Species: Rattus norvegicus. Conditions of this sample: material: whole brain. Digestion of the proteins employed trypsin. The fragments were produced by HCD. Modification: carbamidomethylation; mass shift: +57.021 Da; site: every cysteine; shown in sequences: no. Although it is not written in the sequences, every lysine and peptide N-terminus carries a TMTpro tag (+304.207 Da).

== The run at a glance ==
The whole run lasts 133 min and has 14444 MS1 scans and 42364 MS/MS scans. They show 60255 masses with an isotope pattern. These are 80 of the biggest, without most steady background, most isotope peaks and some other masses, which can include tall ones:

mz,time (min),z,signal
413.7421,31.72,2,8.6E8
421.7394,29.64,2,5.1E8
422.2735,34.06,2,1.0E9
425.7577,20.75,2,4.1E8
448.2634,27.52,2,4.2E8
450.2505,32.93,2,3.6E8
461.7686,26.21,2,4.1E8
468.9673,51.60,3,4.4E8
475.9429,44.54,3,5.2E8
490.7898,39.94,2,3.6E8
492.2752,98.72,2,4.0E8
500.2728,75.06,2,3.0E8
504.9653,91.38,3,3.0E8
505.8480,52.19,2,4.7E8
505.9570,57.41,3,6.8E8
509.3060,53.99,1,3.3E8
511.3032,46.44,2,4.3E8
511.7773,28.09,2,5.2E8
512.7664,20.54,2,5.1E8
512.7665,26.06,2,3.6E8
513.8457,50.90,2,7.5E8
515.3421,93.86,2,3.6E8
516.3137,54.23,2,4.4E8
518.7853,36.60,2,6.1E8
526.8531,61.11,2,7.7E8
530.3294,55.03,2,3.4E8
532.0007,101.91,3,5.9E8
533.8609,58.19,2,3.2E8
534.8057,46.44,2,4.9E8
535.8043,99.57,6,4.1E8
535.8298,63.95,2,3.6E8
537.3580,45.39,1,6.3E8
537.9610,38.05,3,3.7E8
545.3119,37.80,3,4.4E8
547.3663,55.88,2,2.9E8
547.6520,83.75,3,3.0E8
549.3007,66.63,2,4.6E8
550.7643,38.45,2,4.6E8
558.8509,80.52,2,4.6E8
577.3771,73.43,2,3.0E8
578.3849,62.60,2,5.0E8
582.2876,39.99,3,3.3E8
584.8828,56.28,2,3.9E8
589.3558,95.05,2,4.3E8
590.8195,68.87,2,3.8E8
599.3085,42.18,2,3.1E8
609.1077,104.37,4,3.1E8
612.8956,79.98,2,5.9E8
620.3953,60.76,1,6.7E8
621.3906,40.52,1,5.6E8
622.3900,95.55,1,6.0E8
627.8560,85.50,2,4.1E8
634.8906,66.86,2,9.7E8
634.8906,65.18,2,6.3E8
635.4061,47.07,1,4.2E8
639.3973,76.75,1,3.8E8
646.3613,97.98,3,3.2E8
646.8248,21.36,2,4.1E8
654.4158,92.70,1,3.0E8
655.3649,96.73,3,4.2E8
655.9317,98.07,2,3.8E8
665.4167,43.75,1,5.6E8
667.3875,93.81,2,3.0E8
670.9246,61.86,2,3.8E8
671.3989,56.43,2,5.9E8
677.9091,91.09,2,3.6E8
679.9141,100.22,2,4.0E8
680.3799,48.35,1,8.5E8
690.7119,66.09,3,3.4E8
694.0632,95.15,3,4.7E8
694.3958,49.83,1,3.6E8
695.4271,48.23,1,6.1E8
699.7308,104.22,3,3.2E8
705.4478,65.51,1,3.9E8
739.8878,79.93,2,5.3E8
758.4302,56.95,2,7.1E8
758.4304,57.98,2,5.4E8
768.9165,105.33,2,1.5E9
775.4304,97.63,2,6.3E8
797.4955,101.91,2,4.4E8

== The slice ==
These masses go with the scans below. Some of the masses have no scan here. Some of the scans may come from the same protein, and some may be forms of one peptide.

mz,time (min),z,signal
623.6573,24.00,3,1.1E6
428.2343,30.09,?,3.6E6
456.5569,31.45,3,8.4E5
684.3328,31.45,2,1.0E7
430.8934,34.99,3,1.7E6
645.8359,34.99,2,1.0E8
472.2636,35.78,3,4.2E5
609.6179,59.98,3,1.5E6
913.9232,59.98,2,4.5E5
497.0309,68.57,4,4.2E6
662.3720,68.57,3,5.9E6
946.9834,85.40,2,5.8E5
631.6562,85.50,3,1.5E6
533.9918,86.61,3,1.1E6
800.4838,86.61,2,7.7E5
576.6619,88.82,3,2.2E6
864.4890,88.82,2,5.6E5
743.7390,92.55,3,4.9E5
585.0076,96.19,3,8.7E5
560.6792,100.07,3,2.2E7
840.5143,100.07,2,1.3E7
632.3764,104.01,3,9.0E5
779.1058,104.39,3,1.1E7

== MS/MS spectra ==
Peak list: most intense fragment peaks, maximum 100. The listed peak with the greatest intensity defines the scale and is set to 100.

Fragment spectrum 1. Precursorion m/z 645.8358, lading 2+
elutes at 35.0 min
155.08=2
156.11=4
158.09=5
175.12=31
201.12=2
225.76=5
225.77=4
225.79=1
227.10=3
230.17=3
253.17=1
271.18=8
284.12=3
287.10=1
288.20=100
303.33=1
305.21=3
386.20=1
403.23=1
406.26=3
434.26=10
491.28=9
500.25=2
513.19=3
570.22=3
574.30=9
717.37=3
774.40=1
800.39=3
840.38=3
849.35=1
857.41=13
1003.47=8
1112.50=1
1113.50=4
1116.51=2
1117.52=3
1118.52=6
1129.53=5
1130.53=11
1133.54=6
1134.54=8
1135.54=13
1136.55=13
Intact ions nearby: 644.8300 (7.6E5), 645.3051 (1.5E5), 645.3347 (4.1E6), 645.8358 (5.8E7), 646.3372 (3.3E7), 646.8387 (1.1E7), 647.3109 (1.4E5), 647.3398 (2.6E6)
Identified fragments: y2 288.20, y1 175.12, y8 857.41, b1 434.26, b2 491.28, y5 574.30, b7 1003.47, y2-NH3 271.18, y1-NH3 158.09, int(PEGND) 513.19, a1 406.26, y7 800.39, int(PE) 227.10, tag ion 305.21, y8-NH3 840.38, b4 717.37, int(GPE) 284.12, int(GP) 155.08, y4-NH3 500.25, y3-NH3 386.20, int(GND) 287.10, y3 403.23, b5 774.40
Likeliest peptide: EGPEGNDIR, 99%
From: AMP deaminase 2 (Ampd2, Q02356) (or a close relative)

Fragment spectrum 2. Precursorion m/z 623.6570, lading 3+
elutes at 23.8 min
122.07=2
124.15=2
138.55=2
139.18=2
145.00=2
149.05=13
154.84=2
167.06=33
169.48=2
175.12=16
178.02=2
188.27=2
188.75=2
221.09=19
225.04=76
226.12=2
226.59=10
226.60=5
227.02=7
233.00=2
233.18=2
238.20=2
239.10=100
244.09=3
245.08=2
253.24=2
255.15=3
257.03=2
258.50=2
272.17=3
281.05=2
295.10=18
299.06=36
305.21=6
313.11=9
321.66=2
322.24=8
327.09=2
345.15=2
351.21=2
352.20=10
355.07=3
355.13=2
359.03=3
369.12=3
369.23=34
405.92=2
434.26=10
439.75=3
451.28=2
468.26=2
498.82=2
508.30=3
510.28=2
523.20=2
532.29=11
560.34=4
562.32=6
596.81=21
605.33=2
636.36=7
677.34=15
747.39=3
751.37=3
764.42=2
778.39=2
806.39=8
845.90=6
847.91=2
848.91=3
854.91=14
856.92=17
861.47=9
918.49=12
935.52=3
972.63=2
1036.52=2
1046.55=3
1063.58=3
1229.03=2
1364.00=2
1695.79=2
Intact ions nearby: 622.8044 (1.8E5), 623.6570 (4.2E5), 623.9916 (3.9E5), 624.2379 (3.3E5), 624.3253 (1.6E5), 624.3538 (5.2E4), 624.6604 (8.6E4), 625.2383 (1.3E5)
Identified fragments: y3 369.23, y10++ 596.81, y1 175.12, b3 677.34, y8-NH3 918.49, y9++ 532.29, y3-NH3 352.20, b1 434.26, y7-NH3 861.47, b4 806.39, y5-NH3 636.36, b2 562.32, tag ion 305.21, y4-NH3 508.30, y7++ 439.75, y2-NH3 255.15, y2 272.17, y9 1063.58, y9-NH3 1046.55, y8 935.52, y6-NH3 764.42, y3-H2O 351.21, int(PQQR) 510.28, y8++ 468.26, a4 778.39
Likeliest peptide: EQDEQGPQQRPPR, 99%
From: Protein unc-93 homolog B1 (Unc93b1, A6HYP4)

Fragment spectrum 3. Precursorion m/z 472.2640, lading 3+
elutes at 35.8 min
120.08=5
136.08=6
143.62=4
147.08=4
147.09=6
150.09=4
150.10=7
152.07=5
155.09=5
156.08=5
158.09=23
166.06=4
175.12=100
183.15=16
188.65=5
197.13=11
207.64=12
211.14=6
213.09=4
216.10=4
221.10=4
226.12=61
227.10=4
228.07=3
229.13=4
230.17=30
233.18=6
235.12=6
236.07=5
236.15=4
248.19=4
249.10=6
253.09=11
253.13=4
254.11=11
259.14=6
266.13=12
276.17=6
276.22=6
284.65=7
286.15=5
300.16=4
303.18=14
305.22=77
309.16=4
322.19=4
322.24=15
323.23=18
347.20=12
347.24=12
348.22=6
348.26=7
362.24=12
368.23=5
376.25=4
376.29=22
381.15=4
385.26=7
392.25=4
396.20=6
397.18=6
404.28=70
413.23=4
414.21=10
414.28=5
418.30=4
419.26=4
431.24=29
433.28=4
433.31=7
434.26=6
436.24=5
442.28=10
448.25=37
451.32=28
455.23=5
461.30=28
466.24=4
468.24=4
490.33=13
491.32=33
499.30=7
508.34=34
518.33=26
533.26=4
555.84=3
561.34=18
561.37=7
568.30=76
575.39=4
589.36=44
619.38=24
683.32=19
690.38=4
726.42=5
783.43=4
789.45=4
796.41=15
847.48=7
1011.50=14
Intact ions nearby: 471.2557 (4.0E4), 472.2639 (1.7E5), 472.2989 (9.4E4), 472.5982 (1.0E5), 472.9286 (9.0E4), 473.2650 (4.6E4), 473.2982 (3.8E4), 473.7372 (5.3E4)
Identified fragments: y1 175.12, tag ion 305.22, y4 568.30, b1 404.28, b2 491.32, y3 431.24, b3 619.38, y1-NH3 158.09, a1 376.29, y5 683.32, y6 796.41, y2 303.18, y8 1011.50, y3-NH3 414.21, y4++ 284.65, b5 847.48, y2-NH3 286.15, y3-H2O 413.23, int(DHQ) 381.15
Likeliest peptide: VSQLDHQQR, 99%
From: Myosin phosphatase Rho interacting protein (Mprip, A0A0G2JUR5)

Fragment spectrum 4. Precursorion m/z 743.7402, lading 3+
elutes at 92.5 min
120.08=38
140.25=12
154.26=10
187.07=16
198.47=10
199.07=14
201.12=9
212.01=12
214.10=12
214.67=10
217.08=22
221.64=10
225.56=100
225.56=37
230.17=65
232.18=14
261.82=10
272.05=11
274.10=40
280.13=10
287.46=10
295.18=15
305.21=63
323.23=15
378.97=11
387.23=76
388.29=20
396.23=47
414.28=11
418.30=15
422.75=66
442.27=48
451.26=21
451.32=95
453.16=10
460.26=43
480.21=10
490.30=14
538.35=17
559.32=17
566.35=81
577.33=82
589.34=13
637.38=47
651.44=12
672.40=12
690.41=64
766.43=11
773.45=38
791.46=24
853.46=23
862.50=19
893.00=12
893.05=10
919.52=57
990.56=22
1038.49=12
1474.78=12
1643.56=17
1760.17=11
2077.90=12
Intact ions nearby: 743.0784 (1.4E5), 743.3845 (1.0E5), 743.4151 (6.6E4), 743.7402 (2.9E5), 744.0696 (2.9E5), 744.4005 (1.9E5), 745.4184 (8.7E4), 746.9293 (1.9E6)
Identified fragments: y1 451.32, b3 577.33, y2 566.35, b4 690.41, tag ion 305.21, b7 919.52, y3 637.38, int(SEG) 274.10, b5-H2O 773.45, b5 791.46, y5 853.46, b8 990.56, b6 862.50, b3-H2O 559.32, b2 490.30, b4-H2O 672.40, y4 766.43
Likeliest peptide: GQSLTAGASEGLSEADK, 90%
From: Dynein light chain Tctex-type 2B (Dynlt2b, D4ADI6)

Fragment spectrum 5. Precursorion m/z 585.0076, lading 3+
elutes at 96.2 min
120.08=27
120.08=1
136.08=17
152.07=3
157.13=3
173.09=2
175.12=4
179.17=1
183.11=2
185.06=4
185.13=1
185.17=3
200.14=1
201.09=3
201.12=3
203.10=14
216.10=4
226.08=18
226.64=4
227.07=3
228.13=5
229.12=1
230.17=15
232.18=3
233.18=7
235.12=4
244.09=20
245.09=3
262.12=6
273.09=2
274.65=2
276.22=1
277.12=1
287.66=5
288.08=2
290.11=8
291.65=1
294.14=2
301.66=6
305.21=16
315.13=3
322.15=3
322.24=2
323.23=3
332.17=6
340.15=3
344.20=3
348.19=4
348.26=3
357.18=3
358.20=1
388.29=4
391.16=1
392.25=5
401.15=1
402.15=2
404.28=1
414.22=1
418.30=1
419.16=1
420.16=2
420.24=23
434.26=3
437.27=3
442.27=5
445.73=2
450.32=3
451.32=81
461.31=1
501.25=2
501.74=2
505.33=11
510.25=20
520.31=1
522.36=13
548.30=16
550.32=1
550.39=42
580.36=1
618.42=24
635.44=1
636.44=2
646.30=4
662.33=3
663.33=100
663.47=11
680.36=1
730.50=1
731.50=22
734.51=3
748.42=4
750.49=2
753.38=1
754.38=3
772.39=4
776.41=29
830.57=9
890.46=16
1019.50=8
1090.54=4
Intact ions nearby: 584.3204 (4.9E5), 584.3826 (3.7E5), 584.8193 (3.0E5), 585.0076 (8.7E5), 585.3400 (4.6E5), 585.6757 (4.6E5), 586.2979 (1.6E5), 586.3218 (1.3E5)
Identified fragments: b3 663.33, y1 451.32, y2 550.39, b4 776.41, b1 420.24, int(QD) 244.09, b2 548.30, tag ion 305.21, b5 890.46, y3 663.47, b6 1019.50, int(LN) 228.13, a1 392.25, b7 1090.54, int(QD-CO) 216.10, a4 748.42, b3-NH3 646.30, int(DL-CO) 201.12, int(NEA) 315.13, int(EA) 201.09, int(QDL) 357.18, int(AL-CO) 157.13, y4 734.51, int(EA-CO) 173.09, int(LN-CO) 200.14, int(AL) 185.13, int(DL) 229.12, a2 520.31
Likeliest peptide: DQDLNEALVK, 99%
From: Myosin phosphatase Rho interacting protein (Mprip, A0A0G2JUR5)

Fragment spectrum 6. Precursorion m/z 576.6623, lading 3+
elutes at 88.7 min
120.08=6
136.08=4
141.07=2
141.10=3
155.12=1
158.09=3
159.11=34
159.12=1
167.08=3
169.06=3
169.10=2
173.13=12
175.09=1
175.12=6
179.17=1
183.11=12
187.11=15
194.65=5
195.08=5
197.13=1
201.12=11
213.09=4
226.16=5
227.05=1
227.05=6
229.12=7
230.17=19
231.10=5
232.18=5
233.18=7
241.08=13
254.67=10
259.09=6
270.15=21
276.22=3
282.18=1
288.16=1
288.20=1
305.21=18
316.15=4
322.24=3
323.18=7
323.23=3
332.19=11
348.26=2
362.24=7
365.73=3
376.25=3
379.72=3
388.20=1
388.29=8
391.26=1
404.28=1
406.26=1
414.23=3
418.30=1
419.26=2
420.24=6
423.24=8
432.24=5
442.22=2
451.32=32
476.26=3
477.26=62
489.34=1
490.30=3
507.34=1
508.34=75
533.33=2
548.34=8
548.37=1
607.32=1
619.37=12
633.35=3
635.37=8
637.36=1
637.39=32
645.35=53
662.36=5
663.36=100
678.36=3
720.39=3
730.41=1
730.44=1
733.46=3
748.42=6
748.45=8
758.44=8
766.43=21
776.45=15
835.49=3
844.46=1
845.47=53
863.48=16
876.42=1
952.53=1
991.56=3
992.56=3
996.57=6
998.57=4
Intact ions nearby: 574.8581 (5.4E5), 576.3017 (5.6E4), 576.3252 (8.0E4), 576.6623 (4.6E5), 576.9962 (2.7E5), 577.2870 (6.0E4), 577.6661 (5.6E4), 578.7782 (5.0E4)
Identified fragments: b4 663.36, y2 508.34, b2 477.26, b4-H2O 645.35, b6-H2O 845.47, int(VS-CO) 159.11, y1 451.32, y3 637.39, y4 766.43, int(SIS-H2O) 270.15, tag ion 305.21, b6 863.48, int(VS) 187.11, b5 776.45, int(EE-H2O) 241.08, int(SI-CO) 173.13, y3-H2O 619.37, int(SI-H2O) 183.11, int(SI) 201.12, y2++ 254.67, a3 548.34, a5 748.45, a4 635.37, b5-H2O 758.44, int(VE) 229.12, b1 362.24, y4-H2O 748.42, int(EE) 259.09, y1++ 226.16, int(EE-CO) 231.10, int(SVE) 316.15, a6 835.49, int(VS-H2O) 169.10, y6 952.53, int(SIS) 288.16
Likeliest peptide: GDVSISVEEGK, 99%
From: Bifunctional glutamate/proline--tRNA ligase (Eprs1, A0A8I6GJ92)

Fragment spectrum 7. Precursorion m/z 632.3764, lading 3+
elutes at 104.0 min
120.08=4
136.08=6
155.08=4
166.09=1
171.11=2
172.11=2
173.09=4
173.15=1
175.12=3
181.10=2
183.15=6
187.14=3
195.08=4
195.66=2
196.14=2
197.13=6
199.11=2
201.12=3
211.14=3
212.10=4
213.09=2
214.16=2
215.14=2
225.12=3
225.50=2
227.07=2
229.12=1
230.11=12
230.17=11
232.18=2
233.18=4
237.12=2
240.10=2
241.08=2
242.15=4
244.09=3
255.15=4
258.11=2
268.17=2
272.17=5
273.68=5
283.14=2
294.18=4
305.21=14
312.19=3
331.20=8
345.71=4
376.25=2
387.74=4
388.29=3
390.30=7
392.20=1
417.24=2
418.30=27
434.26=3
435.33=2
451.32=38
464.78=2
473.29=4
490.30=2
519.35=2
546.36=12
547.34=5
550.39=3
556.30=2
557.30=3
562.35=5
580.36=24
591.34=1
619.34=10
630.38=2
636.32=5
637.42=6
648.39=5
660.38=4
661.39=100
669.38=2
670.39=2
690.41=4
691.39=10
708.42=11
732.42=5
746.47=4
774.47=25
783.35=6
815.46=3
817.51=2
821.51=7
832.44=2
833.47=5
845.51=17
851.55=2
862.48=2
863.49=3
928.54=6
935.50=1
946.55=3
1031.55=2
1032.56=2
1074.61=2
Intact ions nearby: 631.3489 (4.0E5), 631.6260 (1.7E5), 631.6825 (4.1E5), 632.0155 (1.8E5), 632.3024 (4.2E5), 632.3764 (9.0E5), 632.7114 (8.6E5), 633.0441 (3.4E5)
Identified fragments: b3 661.39, y1 451.32, b1 418.30, b4 774.47, y2 580.36, b5 845.51, tag ion 305.21, b2 546.36, int(TQ) 230.11, y3 708.42, y3-NH3 691.39, a1 390.30, y4 821.51, b6-H2O 928.54, y2-H2O 562.35, int(AT) 173.09, int(QL) 242.15, int(AT-H2O) 155.08, y3-H2O++ 345.71, int(TQ-H2O) 212.10, a4 746.47, y3-H2O 690.41, b6 946.55, int(QD) 244.09, int(DL-CO) 201.12, int(QL-CO) 214.16, int(QE-H2O) 240.10, a5 817.51, b7 1074.61, int(QE) 258.11, int(DL) 229.12
Likeliest peptide: LQDLATQLQEK, 99%
From: E3 ubiquitin-protein ligase BRE1B (Rnf40, Q8CJB9)

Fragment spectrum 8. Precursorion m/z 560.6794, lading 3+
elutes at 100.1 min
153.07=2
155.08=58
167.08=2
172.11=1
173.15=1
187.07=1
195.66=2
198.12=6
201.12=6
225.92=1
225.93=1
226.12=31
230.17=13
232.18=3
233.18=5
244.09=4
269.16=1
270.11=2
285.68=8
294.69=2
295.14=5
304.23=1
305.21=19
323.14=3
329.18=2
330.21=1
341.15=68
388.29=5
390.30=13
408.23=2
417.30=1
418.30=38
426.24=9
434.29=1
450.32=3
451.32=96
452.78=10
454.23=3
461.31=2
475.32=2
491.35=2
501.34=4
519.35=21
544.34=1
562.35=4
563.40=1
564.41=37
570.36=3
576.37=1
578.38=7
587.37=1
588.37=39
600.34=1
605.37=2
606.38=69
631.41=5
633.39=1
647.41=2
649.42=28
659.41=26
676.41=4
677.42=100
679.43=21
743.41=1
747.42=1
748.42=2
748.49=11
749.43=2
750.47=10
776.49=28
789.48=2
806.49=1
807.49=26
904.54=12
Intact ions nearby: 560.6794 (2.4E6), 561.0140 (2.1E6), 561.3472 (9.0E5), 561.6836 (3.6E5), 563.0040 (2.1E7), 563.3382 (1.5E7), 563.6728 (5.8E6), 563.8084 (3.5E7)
Identified fragments: b4 677.42, y1 451.32, b3 606.38, int(PGAD) 341.15, int(PG) 155.08, b3-H2O 588.37, b1 418.30, y2 564.41, int(PGA) 226.12, b5 776.49, a4 649.42, y5 807.49, b4-H2O 659.41, b2 519.35, y3 679.43, tag ion 305.21, a1 390.30, y6 904.54, a5 748.49, y6++ 452.78, y4 750.47, a3 578.38, b2-H2O 501.34, int(GAD) 244.09, int(PGADI) 454.23, y5-H2O 789.48, a2 491.35, y1-NH3 434.29, int(AD) 187.07
Likeliest peptide: LTSAVPGADIK, 99%
From: IQ motif and SEC7 domain-containing protein 1 (Iqsec1, A0A0G2JUG7)

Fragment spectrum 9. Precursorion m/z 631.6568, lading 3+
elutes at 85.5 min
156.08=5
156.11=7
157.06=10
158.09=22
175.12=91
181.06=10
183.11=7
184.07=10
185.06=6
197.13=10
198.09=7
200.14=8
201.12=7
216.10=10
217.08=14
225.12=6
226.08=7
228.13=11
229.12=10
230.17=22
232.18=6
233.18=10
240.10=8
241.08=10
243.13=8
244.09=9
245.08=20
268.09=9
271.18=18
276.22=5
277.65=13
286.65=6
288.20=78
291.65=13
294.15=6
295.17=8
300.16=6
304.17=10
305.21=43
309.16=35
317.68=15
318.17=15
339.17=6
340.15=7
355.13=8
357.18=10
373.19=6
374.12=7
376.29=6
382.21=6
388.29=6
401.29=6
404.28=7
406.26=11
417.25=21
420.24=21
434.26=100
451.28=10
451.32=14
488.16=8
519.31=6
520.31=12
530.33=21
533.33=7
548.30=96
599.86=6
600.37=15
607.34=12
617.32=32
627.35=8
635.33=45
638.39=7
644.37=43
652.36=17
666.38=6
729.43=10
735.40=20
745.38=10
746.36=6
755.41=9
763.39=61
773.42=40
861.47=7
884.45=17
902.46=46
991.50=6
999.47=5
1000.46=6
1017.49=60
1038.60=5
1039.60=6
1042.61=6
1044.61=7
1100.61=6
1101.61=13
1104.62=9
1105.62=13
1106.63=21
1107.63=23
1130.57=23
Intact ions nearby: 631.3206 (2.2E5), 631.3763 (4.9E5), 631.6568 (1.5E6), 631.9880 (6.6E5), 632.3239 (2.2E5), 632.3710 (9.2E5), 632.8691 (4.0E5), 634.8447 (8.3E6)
Identified fragments: b1 434.26, b2 548.30, y1 175.12, y2 288.20, b4 763.39, y8 1017.49, y7 902.46, b3 635.33, tag ion 305.21, y5 644.37, y6 773.42, b3-H2O 617.32, y9 1130.57, y1-NH3 158.09, y3 417.25, y4 530.33, int(DE) 245.08, a4 735.40, y2-NH3 271.18, y7-H2O 884.45, int(DE-CO) 217.08, a3 607.34, a2 520.31, a1 406.26, int(NL) 228.13, int(SQ) 216.10, int(LD) 229.12, int(QLD) 357.18, b4-H2O 745.38, y6-H2O 755.41, int(EN) 244.09, int(LE) 243.13, y5-NH3 627.35, int(DEEN) 488.16, int(NL-CO) 200.14, int(LD-CO) 201.12, int(DEE) 374.12, int(SQ-H2O) 198.09, int(EN-H2O) 226.08, b6 991.50, y8-NH3 1000.46, int(LE-H2O) 225.12, b4-NH3 746.36, y8-H2O 999.47
Likeliest peptide: ENSQLDEENLELR, 99%
From: Coiled coil domain containing 88A (Ccdc88a, A0ABK0LW68)

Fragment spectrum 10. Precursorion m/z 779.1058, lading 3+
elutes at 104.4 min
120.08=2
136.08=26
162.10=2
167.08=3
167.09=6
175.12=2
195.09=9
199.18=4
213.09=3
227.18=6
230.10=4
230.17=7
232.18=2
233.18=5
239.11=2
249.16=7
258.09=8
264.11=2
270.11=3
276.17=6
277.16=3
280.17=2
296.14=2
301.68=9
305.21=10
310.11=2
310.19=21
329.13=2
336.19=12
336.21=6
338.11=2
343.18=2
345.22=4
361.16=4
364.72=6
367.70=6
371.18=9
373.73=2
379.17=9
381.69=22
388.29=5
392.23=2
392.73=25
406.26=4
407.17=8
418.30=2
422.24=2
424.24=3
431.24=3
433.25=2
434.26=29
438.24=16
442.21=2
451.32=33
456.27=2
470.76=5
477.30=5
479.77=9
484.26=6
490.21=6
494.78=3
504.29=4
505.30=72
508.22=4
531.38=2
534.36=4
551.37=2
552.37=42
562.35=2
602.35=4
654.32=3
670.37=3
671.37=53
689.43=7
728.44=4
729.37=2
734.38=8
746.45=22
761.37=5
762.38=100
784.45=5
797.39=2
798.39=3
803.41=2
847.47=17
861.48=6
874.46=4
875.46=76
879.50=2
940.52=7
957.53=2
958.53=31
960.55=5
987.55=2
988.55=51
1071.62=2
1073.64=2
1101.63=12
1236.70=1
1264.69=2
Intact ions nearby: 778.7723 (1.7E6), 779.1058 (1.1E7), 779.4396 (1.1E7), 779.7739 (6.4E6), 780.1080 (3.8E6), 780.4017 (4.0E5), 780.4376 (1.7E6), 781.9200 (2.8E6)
Identified fragments: b4 762.38, b5 875.46, b2 505.30, b6 988.55, y2 552.37, y1 451.32, y6 958.53, b1 434.26, immonium Y 136.08, y4 746.45, a5 847.47, b7 1101.63, tag ion 305.21, y6++ 479.77, int(PCI) 371.18, int(GH) 195.09, int(PC) 258.09, a4 734.38, int(PDGH) 407.17, int(IY-CO) 249.16, y6-H2O 940.52, y3 689.43, y5 861.48, int(PCIL) 484.26, int(GH-CO) 167.09, y4-H2O++ 364.72, y3-H2O++ 336.21, int(IL) 227.18, y6-H2O++ 470.76, a6 960.55, a2 477.30, y4-H2O 728.44, y2-H2O 534.36, int(IL-CO) 199.18, int(PDGHT) 508.22, b3 602.35, int(PC-CO) 230.10, a1 406.26, y3++ 345.22, int(PDG) 270.11, int(PD) 213.09, int(IY) 277.16, y5++ 431.24, b8 1264.69, int(GHT) 296.14, y7 1071.62, y4++ 373.73, int(APC) 329.13, int(APCI) 442.21, int(HT) 239.11, y5-H2O++ 422.24, int(DGH) 310.11, a7 1073.64, a8 1236.70
Likeliest peptide: EAPCILIYIPDGHTK, 99%
From: Bifunctional glutamate/proline--tRNA ligase (Eprs1, A0A8I6GJ92)

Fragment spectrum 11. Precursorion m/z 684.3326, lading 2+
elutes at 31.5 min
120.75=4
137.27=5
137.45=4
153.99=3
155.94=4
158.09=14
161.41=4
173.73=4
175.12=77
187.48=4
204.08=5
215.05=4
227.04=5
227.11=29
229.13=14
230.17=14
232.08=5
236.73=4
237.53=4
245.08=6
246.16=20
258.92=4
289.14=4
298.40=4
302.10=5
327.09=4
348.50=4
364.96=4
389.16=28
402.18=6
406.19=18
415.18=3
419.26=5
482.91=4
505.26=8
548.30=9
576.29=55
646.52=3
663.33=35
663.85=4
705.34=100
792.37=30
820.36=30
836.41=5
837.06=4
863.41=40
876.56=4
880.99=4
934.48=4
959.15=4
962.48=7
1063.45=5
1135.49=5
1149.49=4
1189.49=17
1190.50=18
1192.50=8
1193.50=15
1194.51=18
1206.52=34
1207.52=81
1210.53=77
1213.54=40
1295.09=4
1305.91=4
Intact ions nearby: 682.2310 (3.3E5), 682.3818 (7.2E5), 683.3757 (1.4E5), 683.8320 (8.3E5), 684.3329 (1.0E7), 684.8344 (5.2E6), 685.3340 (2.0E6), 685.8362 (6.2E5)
Identified fragments: y6 705.34, y1 175.12, y5 576.29, b6 863.41, b4 663.33, b5 792.37, y7 820.36, y3-NH3 389.16, y2 246.16, y3 406.19, y1-NH3 158.09, y2-NH3 229.13, b3 548.30, y4 505.26, b7 962.48, int(ED) 245.08, int(AVCA) 402.18, b2 419.26, int(CA) 232.08, int(CA-CO) 204.08, int(GED) 302.10, a7 934.48, int(DEAV) 415.18
Likeliest peptide: GGEDEAVCAR, 99%
From: Microtubule-associated protein 1S (Map1s, P0C5W1)

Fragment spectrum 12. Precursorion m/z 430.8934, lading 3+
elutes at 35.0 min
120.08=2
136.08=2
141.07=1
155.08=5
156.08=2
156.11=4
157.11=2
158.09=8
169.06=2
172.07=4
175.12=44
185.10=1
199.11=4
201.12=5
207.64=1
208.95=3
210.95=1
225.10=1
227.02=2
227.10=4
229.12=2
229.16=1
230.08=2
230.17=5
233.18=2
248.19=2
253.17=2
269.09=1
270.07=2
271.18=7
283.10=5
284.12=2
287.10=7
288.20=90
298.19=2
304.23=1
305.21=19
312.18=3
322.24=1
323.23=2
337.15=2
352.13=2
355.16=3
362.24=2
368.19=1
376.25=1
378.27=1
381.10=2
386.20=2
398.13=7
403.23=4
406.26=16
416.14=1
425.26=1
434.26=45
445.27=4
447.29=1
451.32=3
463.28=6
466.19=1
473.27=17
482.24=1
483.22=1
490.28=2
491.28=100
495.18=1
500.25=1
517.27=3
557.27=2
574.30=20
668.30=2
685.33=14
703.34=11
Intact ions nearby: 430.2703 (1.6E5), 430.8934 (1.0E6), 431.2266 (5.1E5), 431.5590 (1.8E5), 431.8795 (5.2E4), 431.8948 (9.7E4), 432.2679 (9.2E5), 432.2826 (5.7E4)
The same neutral mass as scan 1, in a different charge state and at about the same time. Shared peaks include that scan's b1, b2, y1, y2, y3 and y5.
Identified fragments: b2 491.28, y2 288.20, b1 434.26, y1 175.12, y5 574.30, tag ion 305.21, b2-H2O 473.27, a1 406.26, y6-H2O 685.33, y6 703.34, y1-NH3 158.09, y2-NH3 271.18, int(GND) 287.10, a2 463.28, int(GP) 155.08, int(DI-CO) 201.12, y3 403.23, int(PE-CO) 199.11, int(PE) 227.10, int(GN) 172.07, y4 517.27, y5-NH3 557.27, int(ND) 230.08, int(GPE) 284.12, y3-NH3 386.20, int(DI) 229.12, y1-H2O 157.11, y4-NH3 500.25, int(EGND) 416.14
Likeliest peptide: EGPEGNDIR, 99%
From: AMP deaminase 2 (Ampd2, Q02356) (or a close relative)

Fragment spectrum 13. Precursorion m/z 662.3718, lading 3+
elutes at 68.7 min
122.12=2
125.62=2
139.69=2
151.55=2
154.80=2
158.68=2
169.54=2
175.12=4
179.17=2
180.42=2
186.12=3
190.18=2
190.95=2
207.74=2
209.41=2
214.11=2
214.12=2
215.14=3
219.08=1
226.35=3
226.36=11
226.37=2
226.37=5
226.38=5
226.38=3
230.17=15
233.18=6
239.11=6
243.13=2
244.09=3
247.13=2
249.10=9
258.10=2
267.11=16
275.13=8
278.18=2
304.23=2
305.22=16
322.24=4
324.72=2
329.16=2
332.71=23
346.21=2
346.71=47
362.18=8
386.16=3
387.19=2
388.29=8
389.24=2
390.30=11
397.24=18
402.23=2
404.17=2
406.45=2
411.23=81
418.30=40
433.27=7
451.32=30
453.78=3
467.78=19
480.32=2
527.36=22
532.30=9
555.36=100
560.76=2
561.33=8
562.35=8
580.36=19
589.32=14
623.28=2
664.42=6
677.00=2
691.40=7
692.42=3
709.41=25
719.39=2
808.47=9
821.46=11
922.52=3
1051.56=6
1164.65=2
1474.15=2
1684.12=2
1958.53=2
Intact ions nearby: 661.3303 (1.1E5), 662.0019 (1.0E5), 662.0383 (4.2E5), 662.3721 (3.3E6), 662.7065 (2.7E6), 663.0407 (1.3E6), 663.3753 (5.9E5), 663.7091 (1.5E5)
Identified fragments: b2 555.36, b4++ 411.23, b3++ 346.71, b1 418.30, y1 451.32, y3 709.41, a2 527.36, b5++ 467.78, y2 580.36, tag ion 305.22, int(HE) 267.11, b7++ 589.32, a1 390.30, b4 821.46, b6++ 532.30, y4 808.47, int(HE-H2O) 249.10, y2-H2O 562.35, int(HH) 275.13, y3-H2O 691.40, y6 1051.56, int(HE-CO) 239.11, a3 664.42, int(NV-CO) 186.12, int(EN) 244.09, b3 692.42, int(EL-CO) 215.14, y5 922.52, int(HHE-H2O) 386.16, int(EL) 243.13, b4-H2O++ 402.23, y7 1164.65, int(HH-CO) 247.13, b2++ 278.18, int(HHE) 404.17, int(NV) 214.12
Likeliest peptide: LHHELENVEEK, 99%
From: MTCL family member 3 (Mtcl3, A0ABK0L8H3)

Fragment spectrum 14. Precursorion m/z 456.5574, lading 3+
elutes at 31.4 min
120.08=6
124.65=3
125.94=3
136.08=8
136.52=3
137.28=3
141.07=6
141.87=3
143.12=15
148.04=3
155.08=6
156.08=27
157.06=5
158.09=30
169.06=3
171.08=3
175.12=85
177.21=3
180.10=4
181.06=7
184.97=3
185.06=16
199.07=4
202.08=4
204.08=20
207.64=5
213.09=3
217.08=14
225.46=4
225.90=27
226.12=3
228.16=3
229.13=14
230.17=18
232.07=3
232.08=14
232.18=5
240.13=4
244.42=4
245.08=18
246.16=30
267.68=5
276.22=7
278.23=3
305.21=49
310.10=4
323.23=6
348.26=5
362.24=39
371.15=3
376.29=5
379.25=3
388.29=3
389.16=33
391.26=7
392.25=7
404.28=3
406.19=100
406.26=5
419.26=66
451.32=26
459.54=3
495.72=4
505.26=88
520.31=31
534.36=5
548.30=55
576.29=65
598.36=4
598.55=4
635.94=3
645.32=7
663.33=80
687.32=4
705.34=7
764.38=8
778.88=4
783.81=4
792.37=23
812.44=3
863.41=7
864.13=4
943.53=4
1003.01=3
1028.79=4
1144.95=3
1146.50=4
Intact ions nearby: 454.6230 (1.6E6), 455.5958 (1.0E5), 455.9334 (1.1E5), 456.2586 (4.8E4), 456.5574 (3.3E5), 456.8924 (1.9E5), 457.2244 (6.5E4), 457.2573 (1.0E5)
The same neutral mass as scan 11, at another charge and at about the same time. Recurring here: that scan's b5, b6, y1, y2, y3, y4, y5 and y6.
Identified fragments: y3 406.19, y4 505.26, y1 175.12, b4 663.33, b2 419.26, y5 576.29, b3 548.30, tag ion 305.21, b1 362.24, y3-NH3 389.16, a3 520.31, y1-NH3 158.09, y2 246.16, b5 792.37, int(CA-CO) 204.08, int(ED) 245.08, y2-NH3 229.13, int(ED-CO) 217.08, int(CA) 232.08, a5 764.38, b4-H2O 645.32, a2 391.26, b6 863.41, y6 705.34, y6-H2O 687.32
Likeliest peptide: GGEDEAVCAR, 99%
From: Microtubule-associated protein 1S (Map1s, P0C5W1)

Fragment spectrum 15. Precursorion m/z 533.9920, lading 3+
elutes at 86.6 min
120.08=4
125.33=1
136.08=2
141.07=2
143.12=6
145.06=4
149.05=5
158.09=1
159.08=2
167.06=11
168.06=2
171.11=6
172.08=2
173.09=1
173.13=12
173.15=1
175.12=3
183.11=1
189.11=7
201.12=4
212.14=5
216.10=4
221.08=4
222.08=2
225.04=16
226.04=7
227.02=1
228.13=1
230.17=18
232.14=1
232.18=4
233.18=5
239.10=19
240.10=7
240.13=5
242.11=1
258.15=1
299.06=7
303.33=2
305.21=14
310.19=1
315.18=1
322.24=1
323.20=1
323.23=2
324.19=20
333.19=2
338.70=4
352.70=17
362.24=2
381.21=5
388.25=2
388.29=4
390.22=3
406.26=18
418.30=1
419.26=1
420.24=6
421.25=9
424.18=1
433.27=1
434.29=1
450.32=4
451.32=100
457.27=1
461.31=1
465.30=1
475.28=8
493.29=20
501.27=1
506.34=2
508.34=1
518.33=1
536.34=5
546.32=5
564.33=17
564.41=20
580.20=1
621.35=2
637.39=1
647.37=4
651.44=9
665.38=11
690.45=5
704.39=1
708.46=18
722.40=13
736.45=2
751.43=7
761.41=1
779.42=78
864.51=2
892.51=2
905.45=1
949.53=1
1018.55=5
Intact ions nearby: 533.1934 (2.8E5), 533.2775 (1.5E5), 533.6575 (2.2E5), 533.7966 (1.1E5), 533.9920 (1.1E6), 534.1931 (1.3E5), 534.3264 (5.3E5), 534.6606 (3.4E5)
Identified fragments: y1 451.32, b6 779.42, b2 493.29, y2 564.41, b1 406.26, y4 708.46, b3 564.33, tag ion 305.21, b5 722.40, int(SI-CO) 173.13, b4 665.38, y3 651.44, b2-H2O 475.28, a6 751.43, int(GL-CO) 143.12, int(GL) 171.11, b3-H2O 546.32, a3 536.34, y4-H2O 690.45, int(LGS-H2O) 240.13, b9-H2O 1018.55, int(GS) 145.06, int(SI) 201.12, b4-H2O 647.37, int(TGG) 216.10, int(SA) 159.08, a7 864.51, b7 892.51, int(SA-H2O) 141.07, b6-H2O 761.41, a4 637.39, int(GGL) 228.13, b8 949.53, int(AT) 173.09, b5-H2O 704.39, int(SI-H2O) 183.11, a2 465.30, int(LGS) 258.15, y1-NH3 434.29
Likeliest peptide: TSATGGLGSIK, 99%
From: Neurofibromin (Nf1, P97526)

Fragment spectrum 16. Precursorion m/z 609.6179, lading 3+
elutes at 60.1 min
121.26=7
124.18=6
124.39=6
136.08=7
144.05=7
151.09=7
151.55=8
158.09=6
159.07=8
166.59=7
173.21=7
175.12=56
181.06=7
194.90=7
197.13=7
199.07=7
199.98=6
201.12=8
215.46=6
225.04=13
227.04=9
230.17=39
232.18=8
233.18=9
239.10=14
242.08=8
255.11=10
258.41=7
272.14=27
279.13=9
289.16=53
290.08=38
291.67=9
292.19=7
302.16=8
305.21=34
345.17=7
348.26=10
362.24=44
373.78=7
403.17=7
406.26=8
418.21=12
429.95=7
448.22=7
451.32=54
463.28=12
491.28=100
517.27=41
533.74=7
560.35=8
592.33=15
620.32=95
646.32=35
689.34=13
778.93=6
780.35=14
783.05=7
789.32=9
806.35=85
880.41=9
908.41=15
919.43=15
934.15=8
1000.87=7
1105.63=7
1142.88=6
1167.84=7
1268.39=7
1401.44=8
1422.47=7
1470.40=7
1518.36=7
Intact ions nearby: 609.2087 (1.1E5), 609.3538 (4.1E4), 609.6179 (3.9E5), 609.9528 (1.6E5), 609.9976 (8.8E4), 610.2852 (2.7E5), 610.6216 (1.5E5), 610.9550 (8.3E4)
Identified fragments: b2 491.28, b3 620.32, y6 806.35, y1 175.12, y2 289.16, b1 362.24, y4 517.27, int(EC) 290.08, y5 646.32, tag ion 305.21, y2-NH3 272.14, b5 908.41, a3 592.33, y7 919.43, b4 780.35, a2 463.28, y3 418.21, y6-NH3 789.32, a5 880.41, int(LCE) 403.17, y1-NH3 158.09
Likeliest peptide: GEECQLCEVENR, 99%
From: Attractin (Atrn, Q99J86)

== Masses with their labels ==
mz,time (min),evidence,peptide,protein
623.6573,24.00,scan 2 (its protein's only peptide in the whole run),EQDEQGPQQRPPR,Unc93b1 (rests on one peptide)
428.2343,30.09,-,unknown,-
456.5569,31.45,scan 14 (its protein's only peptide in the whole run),GGEDEAVCAR,Map1s (rests on one peptide)
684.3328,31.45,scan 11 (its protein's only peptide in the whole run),GGEDEAVCAR,Map1s (rests on one peptide)
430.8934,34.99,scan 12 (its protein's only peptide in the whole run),EGPEGNDIR,Ampd2 (or a close relative) (rests on one peptide)
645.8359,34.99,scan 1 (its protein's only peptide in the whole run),EGPEGNDIR,Ampd2 (or a close relative) (rests on one peptide)
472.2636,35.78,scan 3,VSQLDHQQR,Mprip
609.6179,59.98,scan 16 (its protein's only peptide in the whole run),GEECQLCEVENR,Atrn (rests on one peptide)
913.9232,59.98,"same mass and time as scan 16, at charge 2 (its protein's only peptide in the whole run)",GEECQLCEVENR,Atrn (rests on one peptide)
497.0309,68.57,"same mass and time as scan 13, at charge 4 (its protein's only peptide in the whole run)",LHHELENVEEK,Mtcl3 (rests on one peptide)
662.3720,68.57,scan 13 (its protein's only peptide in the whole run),LHHELENVEEK,Mtcl3 (rests on one peptide)
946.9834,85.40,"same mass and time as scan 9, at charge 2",ENSQLDEENLELR,Ccdc88a
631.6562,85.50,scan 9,ENSQLDEENLELR,Ccdc88a
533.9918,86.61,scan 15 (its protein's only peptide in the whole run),TSATGGLGSIK,Nf1 (rests on one peptide)
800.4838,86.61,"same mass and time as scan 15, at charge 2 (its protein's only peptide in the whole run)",TSATGGLGSIK,Nf1 (rests on one peptide)
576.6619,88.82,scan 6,GDVSISVEEGK,Eprs1
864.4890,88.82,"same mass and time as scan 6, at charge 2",GDVSISVEEGK,Eprs1
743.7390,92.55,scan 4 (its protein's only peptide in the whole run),GQSLTAGASEGLSEADK,Dynlt2b (rests on one peptide)
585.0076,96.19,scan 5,DQDLNEALVK,Mprip
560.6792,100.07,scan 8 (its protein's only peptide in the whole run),LTSAVPGADIK,Iqsec1 (rests on one peptide)
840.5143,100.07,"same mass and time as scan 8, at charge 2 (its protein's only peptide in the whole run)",LTSAVPGADIK,Iqsec1 (rests on one peptide)
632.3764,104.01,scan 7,LQDLATQLQEK,Rnf40
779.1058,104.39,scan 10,EAPCILIYIPDGHTK,Eprs1

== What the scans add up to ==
- Scans 3 and 5: 2 peptides of Myosin phosphatase Rho interacting protein (Mprip, A0A0G2JUR5). These scans cover residues 1189-1198 and 1922-1930 of its 2428 residues.
- Scans 6 and 10: 2 peptides of Bifunctional glutamate/proline--tRNA ligase (Eprs1, A0A8I6GJ92). These scans cover residues 26-36 and 701-715 of its 1519 residues.